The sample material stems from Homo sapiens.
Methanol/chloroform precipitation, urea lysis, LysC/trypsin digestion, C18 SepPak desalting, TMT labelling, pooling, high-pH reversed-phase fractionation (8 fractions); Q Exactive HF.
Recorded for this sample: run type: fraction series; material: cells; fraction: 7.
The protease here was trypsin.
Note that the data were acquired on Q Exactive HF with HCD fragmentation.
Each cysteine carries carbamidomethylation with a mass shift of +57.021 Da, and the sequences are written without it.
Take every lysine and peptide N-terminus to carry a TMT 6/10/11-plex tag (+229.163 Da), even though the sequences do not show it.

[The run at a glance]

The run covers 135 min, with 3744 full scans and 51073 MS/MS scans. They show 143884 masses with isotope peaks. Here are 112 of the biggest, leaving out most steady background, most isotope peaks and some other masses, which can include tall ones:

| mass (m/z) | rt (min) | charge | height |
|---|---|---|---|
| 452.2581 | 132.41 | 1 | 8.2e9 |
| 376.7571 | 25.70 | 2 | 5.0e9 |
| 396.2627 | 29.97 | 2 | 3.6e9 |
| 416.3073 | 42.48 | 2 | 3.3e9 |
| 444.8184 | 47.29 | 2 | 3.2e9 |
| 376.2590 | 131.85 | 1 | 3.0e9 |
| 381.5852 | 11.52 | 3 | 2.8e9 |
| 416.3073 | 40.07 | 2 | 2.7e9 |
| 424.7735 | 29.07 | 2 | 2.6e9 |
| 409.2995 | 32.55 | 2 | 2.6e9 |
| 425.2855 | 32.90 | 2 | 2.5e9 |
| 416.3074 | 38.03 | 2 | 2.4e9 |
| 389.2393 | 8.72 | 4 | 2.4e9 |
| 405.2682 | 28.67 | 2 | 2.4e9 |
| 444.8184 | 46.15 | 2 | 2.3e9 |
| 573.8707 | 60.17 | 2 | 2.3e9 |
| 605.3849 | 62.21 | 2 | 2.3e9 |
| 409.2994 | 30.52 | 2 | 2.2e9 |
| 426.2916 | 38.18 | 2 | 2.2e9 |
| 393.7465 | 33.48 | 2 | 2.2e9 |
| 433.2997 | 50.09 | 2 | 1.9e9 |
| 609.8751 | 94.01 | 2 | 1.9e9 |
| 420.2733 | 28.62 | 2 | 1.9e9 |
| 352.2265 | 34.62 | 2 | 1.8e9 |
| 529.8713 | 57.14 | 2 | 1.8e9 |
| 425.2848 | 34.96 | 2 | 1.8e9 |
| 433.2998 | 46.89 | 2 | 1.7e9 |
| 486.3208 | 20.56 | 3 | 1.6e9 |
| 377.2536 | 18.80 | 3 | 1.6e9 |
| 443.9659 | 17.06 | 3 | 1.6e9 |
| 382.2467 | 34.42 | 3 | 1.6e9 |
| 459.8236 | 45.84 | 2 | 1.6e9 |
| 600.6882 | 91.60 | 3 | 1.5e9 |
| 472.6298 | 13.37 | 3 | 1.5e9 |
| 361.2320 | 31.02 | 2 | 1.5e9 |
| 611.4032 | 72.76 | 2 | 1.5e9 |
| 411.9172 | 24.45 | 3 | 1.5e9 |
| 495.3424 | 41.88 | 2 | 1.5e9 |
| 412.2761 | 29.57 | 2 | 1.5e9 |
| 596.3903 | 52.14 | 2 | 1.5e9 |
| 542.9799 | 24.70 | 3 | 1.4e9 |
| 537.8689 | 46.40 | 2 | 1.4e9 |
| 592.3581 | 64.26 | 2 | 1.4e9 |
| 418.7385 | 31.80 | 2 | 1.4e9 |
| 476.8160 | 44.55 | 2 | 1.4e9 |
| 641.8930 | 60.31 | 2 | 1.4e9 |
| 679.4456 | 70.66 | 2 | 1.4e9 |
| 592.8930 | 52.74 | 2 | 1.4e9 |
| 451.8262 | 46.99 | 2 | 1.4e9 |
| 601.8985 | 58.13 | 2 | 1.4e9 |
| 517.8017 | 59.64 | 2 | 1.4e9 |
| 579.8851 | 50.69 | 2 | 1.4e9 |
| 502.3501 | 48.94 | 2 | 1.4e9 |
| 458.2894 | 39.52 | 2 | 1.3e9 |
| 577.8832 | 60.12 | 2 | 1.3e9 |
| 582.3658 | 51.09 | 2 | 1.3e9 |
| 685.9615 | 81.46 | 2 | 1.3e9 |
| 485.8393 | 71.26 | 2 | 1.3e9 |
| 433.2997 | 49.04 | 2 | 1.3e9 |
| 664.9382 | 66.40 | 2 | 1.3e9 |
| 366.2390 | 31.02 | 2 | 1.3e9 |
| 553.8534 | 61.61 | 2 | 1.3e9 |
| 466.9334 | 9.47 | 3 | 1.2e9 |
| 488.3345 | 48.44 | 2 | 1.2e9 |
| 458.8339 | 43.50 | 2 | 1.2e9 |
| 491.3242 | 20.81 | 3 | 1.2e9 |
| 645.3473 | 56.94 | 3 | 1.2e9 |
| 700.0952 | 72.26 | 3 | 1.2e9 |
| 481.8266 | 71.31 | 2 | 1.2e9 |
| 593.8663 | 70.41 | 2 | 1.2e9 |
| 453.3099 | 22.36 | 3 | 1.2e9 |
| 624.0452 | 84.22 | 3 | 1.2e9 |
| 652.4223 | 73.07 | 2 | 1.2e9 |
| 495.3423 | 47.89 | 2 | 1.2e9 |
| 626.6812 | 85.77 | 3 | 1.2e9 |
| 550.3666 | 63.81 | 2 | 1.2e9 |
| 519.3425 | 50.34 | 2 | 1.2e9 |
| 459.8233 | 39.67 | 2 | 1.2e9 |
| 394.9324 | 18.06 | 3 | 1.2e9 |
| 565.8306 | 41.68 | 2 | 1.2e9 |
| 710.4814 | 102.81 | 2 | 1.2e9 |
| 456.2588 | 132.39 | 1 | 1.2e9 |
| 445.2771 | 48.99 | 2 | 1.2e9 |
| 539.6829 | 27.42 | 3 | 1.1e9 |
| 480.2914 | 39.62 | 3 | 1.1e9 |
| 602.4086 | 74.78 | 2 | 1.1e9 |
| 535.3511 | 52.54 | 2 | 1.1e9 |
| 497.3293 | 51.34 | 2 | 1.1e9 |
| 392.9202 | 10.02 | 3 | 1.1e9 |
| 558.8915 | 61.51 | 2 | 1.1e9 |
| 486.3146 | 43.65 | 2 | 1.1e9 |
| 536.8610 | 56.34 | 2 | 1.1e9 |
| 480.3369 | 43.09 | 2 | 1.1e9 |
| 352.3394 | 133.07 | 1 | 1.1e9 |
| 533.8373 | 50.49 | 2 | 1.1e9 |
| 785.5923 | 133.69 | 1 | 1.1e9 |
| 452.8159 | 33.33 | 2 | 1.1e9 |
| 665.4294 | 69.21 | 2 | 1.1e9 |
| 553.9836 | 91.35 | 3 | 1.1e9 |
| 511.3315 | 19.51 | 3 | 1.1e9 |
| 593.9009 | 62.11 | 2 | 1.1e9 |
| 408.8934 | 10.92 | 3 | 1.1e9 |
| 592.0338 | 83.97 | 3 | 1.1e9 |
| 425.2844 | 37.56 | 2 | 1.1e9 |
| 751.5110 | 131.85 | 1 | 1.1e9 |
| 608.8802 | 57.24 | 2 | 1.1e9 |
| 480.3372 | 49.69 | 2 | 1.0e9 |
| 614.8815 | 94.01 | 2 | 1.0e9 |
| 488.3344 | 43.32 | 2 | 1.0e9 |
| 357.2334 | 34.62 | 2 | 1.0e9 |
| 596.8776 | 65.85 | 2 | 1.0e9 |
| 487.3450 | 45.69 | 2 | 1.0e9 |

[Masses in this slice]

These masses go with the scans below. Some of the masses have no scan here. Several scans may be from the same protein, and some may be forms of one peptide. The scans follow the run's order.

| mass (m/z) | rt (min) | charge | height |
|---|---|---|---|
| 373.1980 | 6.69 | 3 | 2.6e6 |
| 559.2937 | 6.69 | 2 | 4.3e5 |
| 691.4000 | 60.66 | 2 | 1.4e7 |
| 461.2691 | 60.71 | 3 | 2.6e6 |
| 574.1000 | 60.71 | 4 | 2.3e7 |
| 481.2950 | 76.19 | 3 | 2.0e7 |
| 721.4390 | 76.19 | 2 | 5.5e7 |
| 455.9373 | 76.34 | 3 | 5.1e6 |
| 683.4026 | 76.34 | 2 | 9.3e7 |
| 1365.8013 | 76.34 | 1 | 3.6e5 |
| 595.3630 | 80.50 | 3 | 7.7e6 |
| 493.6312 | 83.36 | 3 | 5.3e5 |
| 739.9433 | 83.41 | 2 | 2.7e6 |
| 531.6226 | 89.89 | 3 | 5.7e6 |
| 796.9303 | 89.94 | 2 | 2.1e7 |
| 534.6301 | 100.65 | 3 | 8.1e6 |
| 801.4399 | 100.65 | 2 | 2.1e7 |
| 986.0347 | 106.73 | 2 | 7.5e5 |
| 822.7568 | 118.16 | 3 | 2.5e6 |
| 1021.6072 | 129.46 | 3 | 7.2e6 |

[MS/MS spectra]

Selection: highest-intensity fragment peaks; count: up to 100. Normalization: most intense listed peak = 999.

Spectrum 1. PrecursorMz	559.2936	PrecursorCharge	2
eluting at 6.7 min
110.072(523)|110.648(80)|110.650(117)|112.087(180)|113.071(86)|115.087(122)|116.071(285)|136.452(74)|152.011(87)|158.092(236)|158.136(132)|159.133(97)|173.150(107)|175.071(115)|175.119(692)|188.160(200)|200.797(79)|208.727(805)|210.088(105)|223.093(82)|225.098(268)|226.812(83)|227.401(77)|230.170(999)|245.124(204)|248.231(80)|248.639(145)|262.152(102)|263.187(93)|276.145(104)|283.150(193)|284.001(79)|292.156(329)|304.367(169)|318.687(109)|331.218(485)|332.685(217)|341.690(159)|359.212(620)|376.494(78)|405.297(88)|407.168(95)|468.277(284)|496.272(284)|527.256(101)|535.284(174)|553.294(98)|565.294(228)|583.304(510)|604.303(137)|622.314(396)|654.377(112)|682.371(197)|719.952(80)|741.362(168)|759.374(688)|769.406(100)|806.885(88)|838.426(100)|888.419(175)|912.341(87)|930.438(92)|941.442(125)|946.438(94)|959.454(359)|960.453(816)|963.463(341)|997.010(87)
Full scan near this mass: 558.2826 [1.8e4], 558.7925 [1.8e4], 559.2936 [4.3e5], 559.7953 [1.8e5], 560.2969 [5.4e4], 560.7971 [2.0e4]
Shortlist:
- EHSVSSSR, firm
Protein: Zinc finger protein 830 (ZNF830, Q96NB3)
Fragment annotation:
y1: 175.119
y2: 262.152
y5: 535.284
y6: 622.314
y7: 759.374
b1: 359.212
b2: 496.272
b3: 583.304
b4: 682.371
b4(2+): 341.690
b5: 769.406
y1-NH3: 158.092
y2-NH3: 245.124
y6-H2O: 604.303
y7-H2O: 741.362
b3-H2O: 565.294
b4-H2O(2+): 332.685
b6-H2O: 838.426
a1: 331.218
a2: 468.277
a4: 654.377
int(SS): 175.071
int(HS): 225.098
imm. H: 110.072
imm. R-NH3: 112.087
tag ion: 230.170

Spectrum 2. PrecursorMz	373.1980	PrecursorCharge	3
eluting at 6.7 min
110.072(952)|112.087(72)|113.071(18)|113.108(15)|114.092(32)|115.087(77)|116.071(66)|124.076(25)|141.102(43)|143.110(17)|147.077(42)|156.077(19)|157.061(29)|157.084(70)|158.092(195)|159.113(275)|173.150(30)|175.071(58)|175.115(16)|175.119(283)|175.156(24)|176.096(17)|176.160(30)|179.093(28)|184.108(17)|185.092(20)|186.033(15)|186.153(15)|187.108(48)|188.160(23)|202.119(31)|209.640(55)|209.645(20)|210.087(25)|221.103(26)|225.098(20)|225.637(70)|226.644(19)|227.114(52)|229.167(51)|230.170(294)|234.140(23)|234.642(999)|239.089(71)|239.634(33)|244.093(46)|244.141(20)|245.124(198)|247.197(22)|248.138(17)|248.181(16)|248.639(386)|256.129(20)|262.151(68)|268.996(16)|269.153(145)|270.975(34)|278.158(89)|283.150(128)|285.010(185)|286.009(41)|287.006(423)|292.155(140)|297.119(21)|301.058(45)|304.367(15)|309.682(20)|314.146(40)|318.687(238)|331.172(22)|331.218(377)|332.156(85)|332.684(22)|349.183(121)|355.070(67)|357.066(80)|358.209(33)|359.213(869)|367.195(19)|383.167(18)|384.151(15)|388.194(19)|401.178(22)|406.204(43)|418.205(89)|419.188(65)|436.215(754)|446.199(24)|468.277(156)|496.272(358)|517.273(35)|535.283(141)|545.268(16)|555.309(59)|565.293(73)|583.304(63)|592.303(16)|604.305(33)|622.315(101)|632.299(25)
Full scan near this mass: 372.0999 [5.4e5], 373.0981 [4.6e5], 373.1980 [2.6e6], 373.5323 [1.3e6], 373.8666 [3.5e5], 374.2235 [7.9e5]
The same neutral mass as scan 1, in a different charge state and at about the same time. Recurring here: that scan's b1, b2, b3, y1, y2, y5 and y6.
Shortlist:
- EHSVSSSR, firm
Protein: Zinc finger protein 830 (ZNF830, Q96NB3)
Fragment annotation:
y1: 175.119
y2: 262.151
y3: 349.183
y4: 436.215
y5: 535.283
y6: 622.315
b1: 359.213
b2: 496.272
b2(2+): 248.639
b3: 583.304
b3(2+): 292.155
y1-NH3: 158.092
y2-H2O: 244.141
y2-NH3: 245.124
y3-H2O: 331.172
y3-NH3: 332.156
y4-H2O: 418.205
y4-NH3: 419.188
y5-H2O: 517.273
y6-H2O: 604.305
b2-H2O(2+): 239.634
b3-H2O: 565.293
b3-H2O(2+): 283.150
b4-H2O(2+): 332.684
a1: 331.218
a2: 468.277
a3: 555.309
precursor-H2O(3+): 367.195
int(SS-CO): 147.077
int(SS-H2O): 157.061
int(SV-CO): 159.113
int(SS): 175.071
int(SV): 187.108
int(HS): 225.098
imm. H: 110.072
imm. R-NH3: 112.087
tag ion: 230.170

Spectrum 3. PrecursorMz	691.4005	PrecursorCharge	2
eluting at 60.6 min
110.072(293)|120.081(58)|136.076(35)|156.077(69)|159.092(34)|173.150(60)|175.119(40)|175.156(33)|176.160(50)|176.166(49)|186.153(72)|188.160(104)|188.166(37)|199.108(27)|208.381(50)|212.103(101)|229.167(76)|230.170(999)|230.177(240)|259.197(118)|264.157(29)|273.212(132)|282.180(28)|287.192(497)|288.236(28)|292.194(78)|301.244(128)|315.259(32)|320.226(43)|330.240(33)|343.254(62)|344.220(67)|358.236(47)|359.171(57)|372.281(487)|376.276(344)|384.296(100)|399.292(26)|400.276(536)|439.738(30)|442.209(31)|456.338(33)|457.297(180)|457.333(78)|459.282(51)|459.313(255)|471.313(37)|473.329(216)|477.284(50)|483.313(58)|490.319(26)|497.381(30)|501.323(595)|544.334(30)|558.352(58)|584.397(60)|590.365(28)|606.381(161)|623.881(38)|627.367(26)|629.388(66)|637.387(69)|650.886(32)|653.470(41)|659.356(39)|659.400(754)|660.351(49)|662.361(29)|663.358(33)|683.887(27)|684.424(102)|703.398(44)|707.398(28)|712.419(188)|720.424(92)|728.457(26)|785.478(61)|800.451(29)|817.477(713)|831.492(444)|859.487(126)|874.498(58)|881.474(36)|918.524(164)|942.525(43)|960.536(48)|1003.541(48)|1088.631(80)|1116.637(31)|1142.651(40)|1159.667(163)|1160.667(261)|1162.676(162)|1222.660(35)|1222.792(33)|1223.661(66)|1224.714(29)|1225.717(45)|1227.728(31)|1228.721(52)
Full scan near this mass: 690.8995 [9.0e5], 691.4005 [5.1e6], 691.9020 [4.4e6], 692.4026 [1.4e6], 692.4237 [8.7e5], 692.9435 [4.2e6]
Shortlist:
- GITPNFM[+15.9949]K, firm
Protein: Mitochondrial adenyl nucleotide antiporter SLC25A24 (SLC25A24, Q6NUK1)
Fragment annotation:
y1: 376.276
y5: 881.474
b1: 287.192
b2: 400.276
b3: 501.323
b5: 712.419
b6: 859.487
y2-CH4SO: 459.313
y3-CH4SO: 606.381
y4-CH4SO: 720.424
y5-CH4SO: 817.477
y6-CH4SO: 918.524
b3-H2O: 483.313
b7-CH4SO: 942.525
a1: 259.197
a2: 372.281
a3: 473.329
a5: 684.424
a6: 831.492
precursor-CH4SO(2+): 659.400
int(PNF): 359.171
imm. F: 120.081
tag ion: 230.170

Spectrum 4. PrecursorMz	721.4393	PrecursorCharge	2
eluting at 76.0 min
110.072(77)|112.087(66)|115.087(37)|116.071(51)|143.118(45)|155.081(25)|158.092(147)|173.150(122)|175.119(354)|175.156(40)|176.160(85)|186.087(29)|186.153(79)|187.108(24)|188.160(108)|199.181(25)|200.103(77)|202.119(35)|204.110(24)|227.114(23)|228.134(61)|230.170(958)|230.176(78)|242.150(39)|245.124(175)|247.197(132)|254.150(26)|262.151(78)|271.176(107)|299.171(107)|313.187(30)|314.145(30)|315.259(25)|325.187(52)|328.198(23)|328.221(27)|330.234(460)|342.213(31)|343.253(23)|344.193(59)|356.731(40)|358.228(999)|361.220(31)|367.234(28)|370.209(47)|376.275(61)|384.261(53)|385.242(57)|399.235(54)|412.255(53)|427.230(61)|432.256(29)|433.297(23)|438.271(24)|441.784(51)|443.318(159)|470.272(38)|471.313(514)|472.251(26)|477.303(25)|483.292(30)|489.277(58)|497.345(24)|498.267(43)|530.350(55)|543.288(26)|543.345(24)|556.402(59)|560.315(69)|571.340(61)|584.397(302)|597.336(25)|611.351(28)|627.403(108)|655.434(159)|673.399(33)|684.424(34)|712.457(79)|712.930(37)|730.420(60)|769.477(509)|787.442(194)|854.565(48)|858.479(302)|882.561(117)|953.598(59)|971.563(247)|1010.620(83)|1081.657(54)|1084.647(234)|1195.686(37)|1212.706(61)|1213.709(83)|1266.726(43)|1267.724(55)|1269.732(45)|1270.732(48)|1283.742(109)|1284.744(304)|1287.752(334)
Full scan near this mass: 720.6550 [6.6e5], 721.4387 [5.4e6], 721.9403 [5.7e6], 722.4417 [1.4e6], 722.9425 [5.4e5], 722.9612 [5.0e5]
Shortlist:
- QLLAGGIAGAVSR, firm
Protein: Mitochondrial adenyl nucleotide antiporter SLC25A24 (SLC25A24, Q6NUK1)
Fragment annotation:
y1: 175.119
y2: 262.151
y3: 361.220
y4: 432.256
y5: 489.277
y6: 560.315
y7: 673.399
y8: 730.420
y9: 787.442
y10: 858.479
y11: 971.563
y12: 1084.647
b1: 358.228
b2: 471.313
b3: 584.397
b4: 655.434
b5: 712.457
b6: 769.477
b7: 882.561
b8: 953.598
b9: 1010.620
b10: 1081.657
y1-NH3: 158.092
y2-NH3: 245.124
y3-NH3: 344.193
y5-NH3: 472.251
y6-NH3: 543.288
y7-H2O(2+): 328.198
a1: 330.234
a2: 443.318
a3: 556.402
a7: 854.565
precursor-NH3(2+): 712.930
int(AGG): 186.087
int(VS): 187.108
int(AGA): 200.103
int(GGI): 228.134
int(LAG): 242.150
int(LAGG): 299.171
int(IAGA): 313.187
imm. R-NH3: 112.087
tag ion: 230.170

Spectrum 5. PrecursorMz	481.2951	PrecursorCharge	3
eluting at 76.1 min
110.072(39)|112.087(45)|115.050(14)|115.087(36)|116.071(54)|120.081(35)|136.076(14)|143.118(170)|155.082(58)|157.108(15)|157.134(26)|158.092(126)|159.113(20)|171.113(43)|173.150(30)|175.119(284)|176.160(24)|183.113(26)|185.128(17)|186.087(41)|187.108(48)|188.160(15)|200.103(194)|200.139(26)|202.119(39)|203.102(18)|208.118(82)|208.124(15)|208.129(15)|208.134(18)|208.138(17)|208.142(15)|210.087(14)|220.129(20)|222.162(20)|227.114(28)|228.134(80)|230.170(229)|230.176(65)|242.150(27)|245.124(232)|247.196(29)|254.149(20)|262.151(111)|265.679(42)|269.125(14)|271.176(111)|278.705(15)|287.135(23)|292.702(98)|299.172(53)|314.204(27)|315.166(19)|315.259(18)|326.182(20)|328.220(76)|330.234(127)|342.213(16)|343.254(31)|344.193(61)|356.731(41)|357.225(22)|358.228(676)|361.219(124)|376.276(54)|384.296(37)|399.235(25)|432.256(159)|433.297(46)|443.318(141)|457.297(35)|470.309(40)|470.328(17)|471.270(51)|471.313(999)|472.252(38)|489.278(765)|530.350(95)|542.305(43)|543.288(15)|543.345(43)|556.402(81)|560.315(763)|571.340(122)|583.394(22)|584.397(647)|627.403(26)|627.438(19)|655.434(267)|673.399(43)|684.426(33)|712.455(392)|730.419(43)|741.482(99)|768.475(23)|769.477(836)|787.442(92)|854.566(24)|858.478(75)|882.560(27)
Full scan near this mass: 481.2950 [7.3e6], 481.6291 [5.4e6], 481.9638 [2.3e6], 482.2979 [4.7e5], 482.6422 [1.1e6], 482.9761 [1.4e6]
Same neutral mass as scan 4, at another charge and at about the same time. Shared peaks include that scan's y3, y4, y5, y6, y7, y8, y9 and y10.
Shortlist:
- QLLAGGIAGAVSR, firm
Protein: Mitochondrial adenyl nucleotide antiporter SLC25A24 (SLC25A24, Q6NUK1)
Fragment annotation:
y1: 175.119
y2: 262.151
y3: 361.219
y4: 432.256
y5: 489.278
y6: 560.315
y7: 673.399
y8: 730.419
y9: 787.442
y10: 858.478
b1: 358.228
b2: 471.313
b3: 584.397
b4: 655.434
b5: 712.455
b6: 769.477
b7: 882.560
y1-H2O: 157.108
y1-NH3: 158.092
y2-NH3: 245.124
y3-NH3: 344.193
y4-NH3(2+): 208.118
y5-H2O: 471.270
y5-NH3: 472.252
y6-H2O: 542.305
y6-NH3: 543.288
a1: 330.234
a2: 443.318
a3: 556.402
a4: 627.438
a6: 741.482
a7: 854.566
int(GG): 115.050
int(GI-CO): 143.118
int(LA-CO): 157.134
int(VS-CO): 159.113
int(GI): 171.113
int(LA): 185.128
int(AGG): 186.087
int(VS): 187.108
int(AGA): 200.103
int(GGI): 228.134
int(LAG): 242.150
int(LAGG): 299.172
int(GAVS): 315.166
imm. R-NH3: 112.087
tag ion: 230.170

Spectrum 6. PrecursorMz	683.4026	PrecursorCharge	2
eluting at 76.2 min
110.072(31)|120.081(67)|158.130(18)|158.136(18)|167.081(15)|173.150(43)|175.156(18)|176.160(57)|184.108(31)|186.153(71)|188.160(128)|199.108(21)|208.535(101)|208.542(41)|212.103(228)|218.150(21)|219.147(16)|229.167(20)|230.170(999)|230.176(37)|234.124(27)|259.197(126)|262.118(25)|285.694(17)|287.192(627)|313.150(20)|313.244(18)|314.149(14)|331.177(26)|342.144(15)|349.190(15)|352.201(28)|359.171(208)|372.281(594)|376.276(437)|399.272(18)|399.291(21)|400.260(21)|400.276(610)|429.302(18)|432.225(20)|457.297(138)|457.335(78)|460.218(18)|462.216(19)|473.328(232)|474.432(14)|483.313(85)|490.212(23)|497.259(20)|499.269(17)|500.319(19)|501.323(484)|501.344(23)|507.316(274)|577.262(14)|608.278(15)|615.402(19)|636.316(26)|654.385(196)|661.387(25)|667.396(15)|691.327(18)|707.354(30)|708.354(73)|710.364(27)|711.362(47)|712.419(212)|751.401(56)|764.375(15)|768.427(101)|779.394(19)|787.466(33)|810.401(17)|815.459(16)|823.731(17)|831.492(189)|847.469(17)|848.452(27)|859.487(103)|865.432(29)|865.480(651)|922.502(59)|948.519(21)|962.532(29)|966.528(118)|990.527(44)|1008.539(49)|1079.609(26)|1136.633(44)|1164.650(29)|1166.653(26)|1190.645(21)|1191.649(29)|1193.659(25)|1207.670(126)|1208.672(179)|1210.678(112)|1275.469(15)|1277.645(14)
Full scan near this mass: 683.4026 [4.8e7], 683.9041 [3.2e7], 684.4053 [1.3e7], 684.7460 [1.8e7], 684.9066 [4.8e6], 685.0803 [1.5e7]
Compared with scan 3, the neutral mass is about 16.00 Da lighter. Recurring here: scan 3's b1, b2, b3, b5, b6 and y1. Shifted by that mass: that scan's y5 to 865.480.
Shortlist:
- GITPNFMK, firm
Protein: Mitochondrial adenyl nucleotide antiporter SLC25A24 (SLC25A24, Q6NUK1)
Fragment annotation:
y1: 376.276
y2: 507.316
y3: 654.385
y4: 768.427
y5: 865.480
y6: 966.528
y7: 1079.609
b1: 287.192
b2: 400.276
b3: 501.323
b5: 712.419
b6: 859.487
b7: 990.527
y4-NH3: 751.401
y5-NH3: 848.452
y6-H2O: 948.519
b3-H2O: 483.313
a1: 259.197
a2: 372.281
a3: 473.328
a6: 831.492
a7: 962.532
int(PN-CO): 184.108
int(TP): 199.108
int(PN): 212.103
int(NF-CO): 234.124
int(NF): 262.118
int(TPN): 313.150
int(PNF): 359.171
int(TPNF): 460.218
int(PNFM): 490.212
imm. F: 120.081
tag ion: 230.170

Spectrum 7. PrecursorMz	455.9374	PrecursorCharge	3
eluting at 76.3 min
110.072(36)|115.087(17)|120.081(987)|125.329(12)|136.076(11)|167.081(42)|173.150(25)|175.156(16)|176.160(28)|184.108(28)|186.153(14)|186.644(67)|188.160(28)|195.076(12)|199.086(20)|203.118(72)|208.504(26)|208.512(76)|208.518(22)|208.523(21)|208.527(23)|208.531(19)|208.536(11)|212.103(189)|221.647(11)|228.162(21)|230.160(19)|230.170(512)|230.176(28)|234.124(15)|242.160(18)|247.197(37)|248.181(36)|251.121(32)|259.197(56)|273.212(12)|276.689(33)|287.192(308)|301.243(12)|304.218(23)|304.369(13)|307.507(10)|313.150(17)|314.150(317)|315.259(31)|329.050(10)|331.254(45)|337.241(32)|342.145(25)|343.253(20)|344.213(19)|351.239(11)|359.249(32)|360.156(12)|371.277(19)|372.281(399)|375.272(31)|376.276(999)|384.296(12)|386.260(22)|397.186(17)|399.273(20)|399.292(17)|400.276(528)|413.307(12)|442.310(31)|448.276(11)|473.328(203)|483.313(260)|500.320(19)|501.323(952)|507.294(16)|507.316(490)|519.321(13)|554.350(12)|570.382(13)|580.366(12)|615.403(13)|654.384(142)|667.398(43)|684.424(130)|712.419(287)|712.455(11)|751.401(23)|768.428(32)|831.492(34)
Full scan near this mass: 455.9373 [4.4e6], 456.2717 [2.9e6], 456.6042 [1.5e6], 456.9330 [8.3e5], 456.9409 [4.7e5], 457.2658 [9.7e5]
Same neutral mass as scan 6, in a different charge state and at about the same time. Shared peaks include that scan's b1, b2, b3, b5, y1, y2, y3 and y4.
Shortlist:
- GITPNFMK, firm
Protein: Mitochondrial adenyl nucleotide antiporter SLC25A24 (SLC25A24, Q6NUK1)
Fragment annotation:
y1: 376.276
y2: 507.316
y3: 654.384
y4: 768.428
b1: 287.192
b2: 400.276
b3: 501.323
b5: 712.419
y1-NH3: 359.249
y4-NH3: 751.401
b3-H2O: 483.313
b4-H2O: 580.366
a1: 259.197
a2: 372.281
a3: 473.328
a5: 684.424
int(PN-CO): 184.108
int(PN): 212.103
int(TPN): 313.150
imm. F: 120.081
tag ion: 230.170

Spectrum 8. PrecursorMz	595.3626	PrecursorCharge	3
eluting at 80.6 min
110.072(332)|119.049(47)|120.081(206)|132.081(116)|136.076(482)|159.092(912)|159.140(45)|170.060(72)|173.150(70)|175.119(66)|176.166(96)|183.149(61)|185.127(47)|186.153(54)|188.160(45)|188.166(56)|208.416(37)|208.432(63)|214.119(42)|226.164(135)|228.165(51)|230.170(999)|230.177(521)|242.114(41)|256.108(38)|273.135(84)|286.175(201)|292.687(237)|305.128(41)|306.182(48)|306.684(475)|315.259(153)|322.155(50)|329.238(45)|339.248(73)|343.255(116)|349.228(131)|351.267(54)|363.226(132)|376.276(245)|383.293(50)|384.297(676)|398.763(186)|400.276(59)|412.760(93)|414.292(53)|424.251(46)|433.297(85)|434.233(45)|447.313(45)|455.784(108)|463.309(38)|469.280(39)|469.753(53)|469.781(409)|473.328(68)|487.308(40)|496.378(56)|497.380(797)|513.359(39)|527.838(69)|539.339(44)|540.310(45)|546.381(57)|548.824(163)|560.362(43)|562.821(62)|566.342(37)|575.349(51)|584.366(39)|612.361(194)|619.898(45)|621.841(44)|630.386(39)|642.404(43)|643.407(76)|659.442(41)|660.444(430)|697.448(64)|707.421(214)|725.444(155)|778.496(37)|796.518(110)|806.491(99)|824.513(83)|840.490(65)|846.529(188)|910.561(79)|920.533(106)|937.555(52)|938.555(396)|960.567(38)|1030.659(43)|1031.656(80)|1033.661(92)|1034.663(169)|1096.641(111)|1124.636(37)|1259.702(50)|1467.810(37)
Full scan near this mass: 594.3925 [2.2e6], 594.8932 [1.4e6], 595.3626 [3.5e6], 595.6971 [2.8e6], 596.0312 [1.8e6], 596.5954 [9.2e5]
Shortlist:
- GIDPVINQIIDK at M+1, speculative
- GIDPIVNQIIDK at M+1, speculative
The peaks leave doubt about the order of one residue pair.
Protein: Glypican-5 (GPC5, P78333), if the peptide is right
Fragment annotation, assuming the first:
y1: 376.276
b2: 400.276
b4: 612.361
b6: 824.513
b7: 938.555
b6-H2O: 806.491
b7-H2O: 920.533
a3: 487.308
a4: 584.366
a6: 796.518
a7: 910.561
tag ion: 230.170

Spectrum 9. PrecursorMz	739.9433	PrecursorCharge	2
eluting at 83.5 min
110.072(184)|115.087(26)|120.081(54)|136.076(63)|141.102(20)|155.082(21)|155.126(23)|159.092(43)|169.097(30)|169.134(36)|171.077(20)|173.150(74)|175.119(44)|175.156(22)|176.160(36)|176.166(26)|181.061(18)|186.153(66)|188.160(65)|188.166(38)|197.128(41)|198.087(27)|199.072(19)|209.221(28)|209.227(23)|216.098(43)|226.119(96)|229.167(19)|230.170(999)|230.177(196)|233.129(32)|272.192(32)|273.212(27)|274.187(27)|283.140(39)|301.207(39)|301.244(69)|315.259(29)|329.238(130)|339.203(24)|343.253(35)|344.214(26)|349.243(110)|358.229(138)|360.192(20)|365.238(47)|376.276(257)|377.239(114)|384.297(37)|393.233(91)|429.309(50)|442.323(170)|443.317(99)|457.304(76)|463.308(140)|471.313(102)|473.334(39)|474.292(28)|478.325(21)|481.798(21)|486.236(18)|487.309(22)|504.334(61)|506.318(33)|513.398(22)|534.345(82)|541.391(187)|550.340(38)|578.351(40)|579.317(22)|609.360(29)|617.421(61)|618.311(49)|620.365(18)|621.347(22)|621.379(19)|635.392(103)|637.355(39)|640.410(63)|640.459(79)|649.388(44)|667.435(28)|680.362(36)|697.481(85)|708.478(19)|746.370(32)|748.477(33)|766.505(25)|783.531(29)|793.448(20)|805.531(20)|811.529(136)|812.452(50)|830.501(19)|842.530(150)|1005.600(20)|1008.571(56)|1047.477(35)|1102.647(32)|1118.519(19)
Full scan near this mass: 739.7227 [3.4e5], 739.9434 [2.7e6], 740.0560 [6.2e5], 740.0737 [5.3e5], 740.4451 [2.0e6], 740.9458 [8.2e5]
Shortlist:
- FPYPQIQK, firm
Protein: Dual specificity mitogen-activated protein kinase kinase 5 (MAP2K5, Q13163)
Fragment annotation:
y1: 376.276
y2: 504.334
y3: 617.421
y5: 842.530
y6: 1005.600
y7: 1102.647
b1: 377.239
b2: 474.292
b3: 637.355
y2-NH3: 487.309
a1: 349.243
a3: 609.360
imm. F: 120.081
imm. Y: 136.076
tag ion: 230.170
Looks chimeric with: VIVVGNPANTNCLTASK (3+, m/z 739.42): b2 442.323, y2 463.308, y3 534.345, b3 541.391, y4 635.392, b4 640.459, b5 697.481, y5 748.477, b6 811.529

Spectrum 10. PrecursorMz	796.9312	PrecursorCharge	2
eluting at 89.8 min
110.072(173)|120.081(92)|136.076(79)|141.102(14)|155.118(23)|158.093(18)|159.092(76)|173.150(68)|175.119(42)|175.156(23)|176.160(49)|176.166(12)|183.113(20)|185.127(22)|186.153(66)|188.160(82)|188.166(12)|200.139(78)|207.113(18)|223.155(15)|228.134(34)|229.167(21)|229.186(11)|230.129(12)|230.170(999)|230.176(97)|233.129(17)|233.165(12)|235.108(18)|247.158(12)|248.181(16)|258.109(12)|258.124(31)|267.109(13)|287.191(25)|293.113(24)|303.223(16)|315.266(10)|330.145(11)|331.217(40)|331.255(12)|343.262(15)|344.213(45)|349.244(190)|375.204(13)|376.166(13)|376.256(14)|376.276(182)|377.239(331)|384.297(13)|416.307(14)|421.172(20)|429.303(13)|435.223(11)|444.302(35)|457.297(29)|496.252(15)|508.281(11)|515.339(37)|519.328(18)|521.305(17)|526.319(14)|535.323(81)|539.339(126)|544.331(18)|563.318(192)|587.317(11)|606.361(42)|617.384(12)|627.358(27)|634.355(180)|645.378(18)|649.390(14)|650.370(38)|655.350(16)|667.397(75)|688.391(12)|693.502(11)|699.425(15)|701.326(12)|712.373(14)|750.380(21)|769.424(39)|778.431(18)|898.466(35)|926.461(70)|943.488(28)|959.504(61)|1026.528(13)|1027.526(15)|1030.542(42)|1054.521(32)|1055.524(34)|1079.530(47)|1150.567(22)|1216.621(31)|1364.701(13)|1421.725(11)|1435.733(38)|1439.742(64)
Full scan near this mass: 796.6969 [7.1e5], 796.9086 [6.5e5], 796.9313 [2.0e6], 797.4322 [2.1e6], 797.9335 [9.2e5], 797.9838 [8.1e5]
Shortlist:
- FWAYEQYK, firm
Protein: Mitochondrial adenyl nucleotide antiporter SLC25A24 (SLC25A24, Q6NUK1)
Fragment annotation:
y1: 376.276
y2: 539.339
y3: 667.397
y5: 959.504
y6: 1030.542
y7: 1216.621
b1: 377.239
b2: 563.318
b3: 634.355
b5: 926.461
b6: 1054.521
y3-H2O: 649.390
y3-NH3: 650.370
y4-H2O: 778.431
a1: 349.244
a2: 535.323
a3: 606.361
a5: 898.466
a6: 1026.528
int(YEQ): 421.172
imm. F: 120.081
imm. Y: 136.076
imm. W: 159.092
tag ion: 230.170
a6+i: 1027.526
b6+i: 1055.524

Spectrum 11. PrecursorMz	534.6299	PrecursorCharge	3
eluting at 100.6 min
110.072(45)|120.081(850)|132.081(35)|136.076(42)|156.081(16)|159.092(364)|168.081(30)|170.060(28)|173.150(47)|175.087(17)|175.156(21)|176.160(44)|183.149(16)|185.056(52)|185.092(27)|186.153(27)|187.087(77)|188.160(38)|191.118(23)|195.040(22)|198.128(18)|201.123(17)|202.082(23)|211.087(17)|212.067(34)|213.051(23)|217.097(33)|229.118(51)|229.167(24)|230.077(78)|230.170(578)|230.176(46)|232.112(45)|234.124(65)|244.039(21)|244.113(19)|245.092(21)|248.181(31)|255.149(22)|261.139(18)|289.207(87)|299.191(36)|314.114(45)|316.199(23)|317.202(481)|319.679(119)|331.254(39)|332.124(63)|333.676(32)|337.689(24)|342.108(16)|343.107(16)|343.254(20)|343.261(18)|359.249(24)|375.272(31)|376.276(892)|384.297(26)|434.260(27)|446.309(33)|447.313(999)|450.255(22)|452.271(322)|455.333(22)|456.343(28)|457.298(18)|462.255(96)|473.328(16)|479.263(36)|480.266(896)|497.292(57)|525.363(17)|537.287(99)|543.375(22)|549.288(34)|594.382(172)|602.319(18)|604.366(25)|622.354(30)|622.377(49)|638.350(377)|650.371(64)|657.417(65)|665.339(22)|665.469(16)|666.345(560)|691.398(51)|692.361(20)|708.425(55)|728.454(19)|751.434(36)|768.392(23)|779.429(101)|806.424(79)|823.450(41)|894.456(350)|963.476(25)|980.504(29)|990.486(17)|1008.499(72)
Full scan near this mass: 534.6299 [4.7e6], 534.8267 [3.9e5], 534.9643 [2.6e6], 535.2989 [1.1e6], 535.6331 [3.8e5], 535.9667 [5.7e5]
Shortlist:
- SYWLDNFAK, firm
Protein: Mitochondrial adenyl nucleotide antiporter SLC25A24 (SLC25A24, Q6NUK1)
Fragment annotation:
y1: 376.276
y2: 447.313
y3: 594.382
y4: 708.425
y5: 823.450
b1: 317.202
b2: 480.266
b3: 666.345
b4: 779.429
b5: 894.456
b6: 1008.499
y1-NH3: 359.249
y4-NH3: 691.398
y5-NH3: 806.424
b2-H2O: 462.255
b6-H2O: 990.486
a1: 289.207
a2: 452.271
a3: 638.350
a4: 751.434
a6: 980.504
int(LD-CO): 201.123
int(DN-CO): 202.082
int(LD): 229.118
int(DN): 230.077
imm. F: 120.081
imm. Y: 136.076
imm. W: 159.092
tag ion: 230.170

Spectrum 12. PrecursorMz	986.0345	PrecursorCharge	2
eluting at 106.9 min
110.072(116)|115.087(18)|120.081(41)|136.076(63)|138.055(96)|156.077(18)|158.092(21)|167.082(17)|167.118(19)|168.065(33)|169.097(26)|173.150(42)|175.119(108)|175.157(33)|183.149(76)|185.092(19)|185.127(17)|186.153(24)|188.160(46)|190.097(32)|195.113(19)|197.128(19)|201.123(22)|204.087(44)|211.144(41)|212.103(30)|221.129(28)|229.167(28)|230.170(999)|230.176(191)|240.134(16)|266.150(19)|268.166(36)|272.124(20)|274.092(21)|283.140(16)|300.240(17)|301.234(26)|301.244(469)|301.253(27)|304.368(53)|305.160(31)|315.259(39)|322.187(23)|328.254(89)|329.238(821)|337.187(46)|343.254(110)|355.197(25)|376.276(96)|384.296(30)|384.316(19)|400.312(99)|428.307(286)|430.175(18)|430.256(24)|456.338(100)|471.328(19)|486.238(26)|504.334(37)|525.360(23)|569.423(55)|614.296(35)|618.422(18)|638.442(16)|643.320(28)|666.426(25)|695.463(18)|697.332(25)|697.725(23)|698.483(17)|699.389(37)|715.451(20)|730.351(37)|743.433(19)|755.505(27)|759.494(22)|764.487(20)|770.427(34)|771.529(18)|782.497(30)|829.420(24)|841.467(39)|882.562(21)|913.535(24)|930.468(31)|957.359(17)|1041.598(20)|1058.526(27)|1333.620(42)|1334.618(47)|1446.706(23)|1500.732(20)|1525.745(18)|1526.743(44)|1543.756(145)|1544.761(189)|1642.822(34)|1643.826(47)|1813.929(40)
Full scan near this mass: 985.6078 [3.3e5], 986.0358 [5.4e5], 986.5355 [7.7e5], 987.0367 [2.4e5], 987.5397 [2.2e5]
Shortlist:
- VVPLGSMQTVSGYTFR, firm
Protein: O-phosphoseryl-tRNA(Sec) selenium transferase (SEPSECS, Q9HD40)
Fragment annotation:
y1: 175.119
y2: 322.187
y5: 643.320
y6: 730.351
y7: 829.420
y8: 930.468
y9: 1058.526
y12: 1333.620
y13: 1446.706
y14: 1543.756
y15: 1642.822
b1: 329.238
b2: 428.307
b3: 525.360
b4: 638.442
b5: 695.463
b6: 782.497
b7: 913.535
b8: 1041.598
y1-NH3: 158.092
y2-NH3: 305.160
y14-H2O: 1525.745
y14-NH3: 1526.743
b6-H2O: 764.487
a1: 301.244
a2: 400.312
int(PL-CO): 183.149
int(VP): 197.128
int(TV): 201.123
int(PL): 211.144
int(PLG): 268.166
int(PLGS): 355.197
int(PLGSM): 486.238
int(PLGSMQ): 614.296
imm. F: 120.081
imm. Y: 136.076
tag ion: 230.170
y12+i: 1334.618
y14+i: 1544.761
y15+i: 1643.826

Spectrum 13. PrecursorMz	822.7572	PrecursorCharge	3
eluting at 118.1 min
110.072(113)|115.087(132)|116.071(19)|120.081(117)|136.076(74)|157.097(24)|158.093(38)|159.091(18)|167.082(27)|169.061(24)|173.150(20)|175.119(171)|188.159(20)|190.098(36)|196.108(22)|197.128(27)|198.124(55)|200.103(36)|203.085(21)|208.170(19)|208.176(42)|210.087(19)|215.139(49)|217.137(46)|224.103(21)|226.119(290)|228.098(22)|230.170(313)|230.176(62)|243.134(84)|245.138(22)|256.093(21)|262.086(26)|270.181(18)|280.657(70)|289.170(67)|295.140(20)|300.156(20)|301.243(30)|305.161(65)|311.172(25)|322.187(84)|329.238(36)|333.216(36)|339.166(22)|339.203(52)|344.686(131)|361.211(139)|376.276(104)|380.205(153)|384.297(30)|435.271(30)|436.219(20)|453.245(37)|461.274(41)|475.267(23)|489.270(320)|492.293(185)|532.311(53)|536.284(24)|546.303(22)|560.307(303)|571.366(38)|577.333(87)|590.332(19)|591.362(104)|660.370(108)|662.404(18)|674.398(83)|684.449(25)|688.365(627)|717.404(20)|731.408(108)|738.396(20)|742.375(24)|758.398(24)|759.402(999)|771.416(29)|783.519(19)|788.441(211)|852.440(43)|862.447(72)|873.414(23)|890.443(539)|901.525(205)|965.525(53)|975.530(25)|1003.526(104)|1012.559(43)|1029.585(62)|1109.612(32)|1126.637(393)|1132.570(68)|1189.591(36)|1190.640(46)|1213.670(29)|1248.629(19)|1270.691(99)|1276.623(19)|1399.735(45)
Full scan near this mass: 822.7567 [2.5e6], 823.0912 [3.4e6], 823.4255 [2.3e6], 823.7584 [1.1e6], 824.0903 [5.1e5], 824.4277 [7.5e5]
Shortlist:
- MQAQAMLEGSPQLNM[+15.9949]VGLFR, firm
Protein: Mitochondrial adenyl nucleotide antiporter SLC25A24 (SLC25A24, Q6NUK1)
Fragment annotation:
y1: 175.119
y2: 322.187
y3: 435.271
y4: 492.293
y5: 591.362
y6: 738.396
y7: 852.440
y8: 965.525
y10: 1190.640
b1: 361.211
b2: 489.270
b3: 560.307
b4: 688.365
b5: 759.402
b6: 890.443
b7: 1003.526
b8: 1132.570
b9: 1189.591
b10: 1276.623
y1-NH3: 158.093
y2-NH3: 305.161
y4-NH3: 475.267
y6-CH4SO: 674.398
y7-CH4SO: 788.441
y8-CH4SO: 901.525
y9-CH4SO: 1029.585
y10-CH4SO: 1126.637
y11-CH4SO: 1213.670
y12-CH4SO: 1270.691
y13-CH4SO: 1399.735
b5-NH3: 742.375
b6-NH3: 873.414
a1: 333.216
a2: 461.274
a3: 532.311
a4: 660.370
a5: 731.408
a6: 862.447
a7: 975.530
a10: 1248.629
int(VG): 157.097
int(PQ-CO): 198.124
int(QA): 200.103
int(AM): 203.085
int(LE-CO): 215.139
int(PQ): 226.119
int(LE): 243.134
int(NM[+15.9949]): 262.086
int(VGL): 270.181
int(LEG): 300.156
int(PQL): 339.203
int(PQLN): 453.245
imm. F: 120.081
tag ion: 230.170

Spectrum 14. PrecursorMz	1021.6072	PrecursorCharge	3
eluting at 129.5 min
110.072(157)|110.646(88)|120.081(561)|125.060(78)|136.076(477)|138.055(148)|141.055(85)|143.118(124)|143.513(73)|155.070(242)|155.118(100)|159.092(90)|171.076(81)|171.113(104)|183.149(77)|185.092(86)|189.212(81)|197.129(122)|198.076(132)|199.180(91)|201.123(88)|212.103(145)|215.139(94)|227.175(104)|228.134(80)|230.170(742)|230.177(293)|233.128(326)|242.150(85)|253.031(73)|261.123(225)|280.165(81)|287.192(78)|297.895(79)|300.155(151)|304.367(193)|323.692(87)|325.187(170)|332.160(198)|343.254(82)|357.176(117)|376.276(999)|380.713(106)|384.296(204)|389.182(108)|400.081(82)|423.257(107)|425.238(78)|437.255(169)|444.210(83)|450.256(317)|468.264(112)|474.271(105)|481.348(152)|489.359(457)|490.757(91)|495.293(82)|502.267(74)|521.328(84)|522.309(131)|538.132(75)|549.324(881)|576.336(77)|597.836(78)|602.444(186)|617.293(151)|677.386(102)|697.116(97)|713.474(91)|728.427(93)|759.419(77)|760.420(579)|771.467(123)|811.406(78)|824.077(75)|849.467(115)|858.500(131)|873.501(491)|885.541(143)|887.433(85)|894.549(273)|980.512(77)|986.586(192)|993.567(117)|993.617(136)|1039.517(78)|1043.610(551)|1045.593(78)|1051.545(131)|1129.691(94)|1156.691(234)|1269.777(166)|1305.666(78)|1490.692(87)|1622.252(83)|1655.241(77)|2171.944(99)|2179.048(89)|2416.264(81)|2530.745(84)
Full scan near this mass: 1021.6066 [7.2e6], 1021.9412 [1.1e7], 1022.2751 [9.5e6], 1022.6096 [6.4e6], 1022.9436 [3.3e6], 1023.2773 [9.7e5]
Shortlist:
- GYVPNLLGIIPYAGIDLAVYELLK, firm
Protein: Mitochondrial adenyl nucleotide antiporter SLC25A24 (SLC25A24, Q6NUK1)
Fragment annotation:
y1: 376.276
y2: 489.359
y3: 602.444
y5: 894.549
y6: 993.617
b1: 287.192
b2: 450.256
b3: 549.324
b5: 760.420
b6: 873.501
b7: 986.586
b8: 1043.610
b9: 1156.691
b10: 1269.777
y4-H2O: 713.474
a3: 521.328
int(AGI): 242.150
int(DLA): 300.155
int(PNL): 325.187
int(PYA): 332.160
int(AGID): 357.176
int(PYAG): 389.182
int(PNLLG): 495.293
int(PYAGI): 502.267
int(PYAGID): 617.293
imm. Y: 136.076
tag ion: 230.170

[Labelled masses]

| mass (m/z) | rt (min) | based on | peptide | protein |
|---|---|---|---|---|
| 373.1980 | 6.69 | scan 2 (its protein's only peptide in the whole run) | EHSVSSSR | ZNF830 (rests on one peptide) |
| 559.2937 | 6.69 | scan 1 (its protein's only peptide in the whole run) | EHSVSSSR | ZNF830 (rests on one peptide) |
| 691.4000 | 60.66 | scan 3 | GITPNFM[+15.9949]K | SLC25A24 |
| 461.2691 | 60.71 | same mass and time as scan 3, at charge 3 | GITPNFM[+15.9949]K | SLC25A24 |
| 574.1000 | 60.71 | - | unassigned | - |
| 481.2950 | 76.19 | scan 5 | QLLAGGIAGAVSR | SLC25A24 |
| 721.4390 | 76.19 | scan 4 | QLLAGGIAGAVSR | SLC25A24 |
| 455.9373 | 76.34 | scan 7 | GITPNFMK | SLC25A24 |
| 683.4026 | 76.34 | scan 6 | GITPNFMK | SLC25A24 |
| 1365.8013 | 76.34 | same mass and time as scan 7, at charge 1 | GITPNFMK | SLC25A24 |
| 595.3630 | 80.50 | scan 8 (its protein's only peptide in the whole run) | GIDPVINQIIDK at M+1 (only a guess) | GPC5, if the peptide is right (rests on one peptide) |
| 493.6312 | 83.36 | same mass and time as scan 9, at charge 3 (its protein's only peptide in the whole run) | FPYPQIQK | MAP2K5 (rests on one peptide) |
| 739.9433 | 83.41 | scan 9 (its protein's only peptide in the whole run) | FPYPQIQK | MAP2K5 (rests on one peptide) |
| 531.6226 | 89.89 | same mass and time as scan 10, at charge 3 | FWAYEQYK | SLC25A24 |
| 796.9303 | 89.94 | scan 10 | FWAYEQYK | SLC25A24 |
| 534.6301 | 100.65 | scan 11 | SYWLDNFAK | SLC25A24 |
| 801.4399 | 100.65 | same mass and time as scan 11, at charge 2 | SYWLDNFAK | SLC25A24 |
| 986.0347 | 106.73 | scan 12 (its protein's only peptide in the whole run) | VVPLGSMQTVSGYTFR | SEPSECS (rests on one peptide) |
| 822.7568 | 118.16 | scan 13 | MQAQAMLEGSPQLNM[+15.9949]VGLFR | SLC25A24 |
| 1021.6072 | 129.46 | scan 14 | GYVPNLLGIIPYAGIDLAVYELLK | SLC25A24 |

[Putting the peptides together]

- Scans 3, 4, 5, 6, 7, 10, 11, 13 and 14: 6 peptides of Mitochondrial adenyl nucleotide antiporter SLC25A24 (SLC25A24, Q6NUK1). These scans cover residues 197-209, 269-276, 346-378, 413-432 and 446-453 of its 477 residues.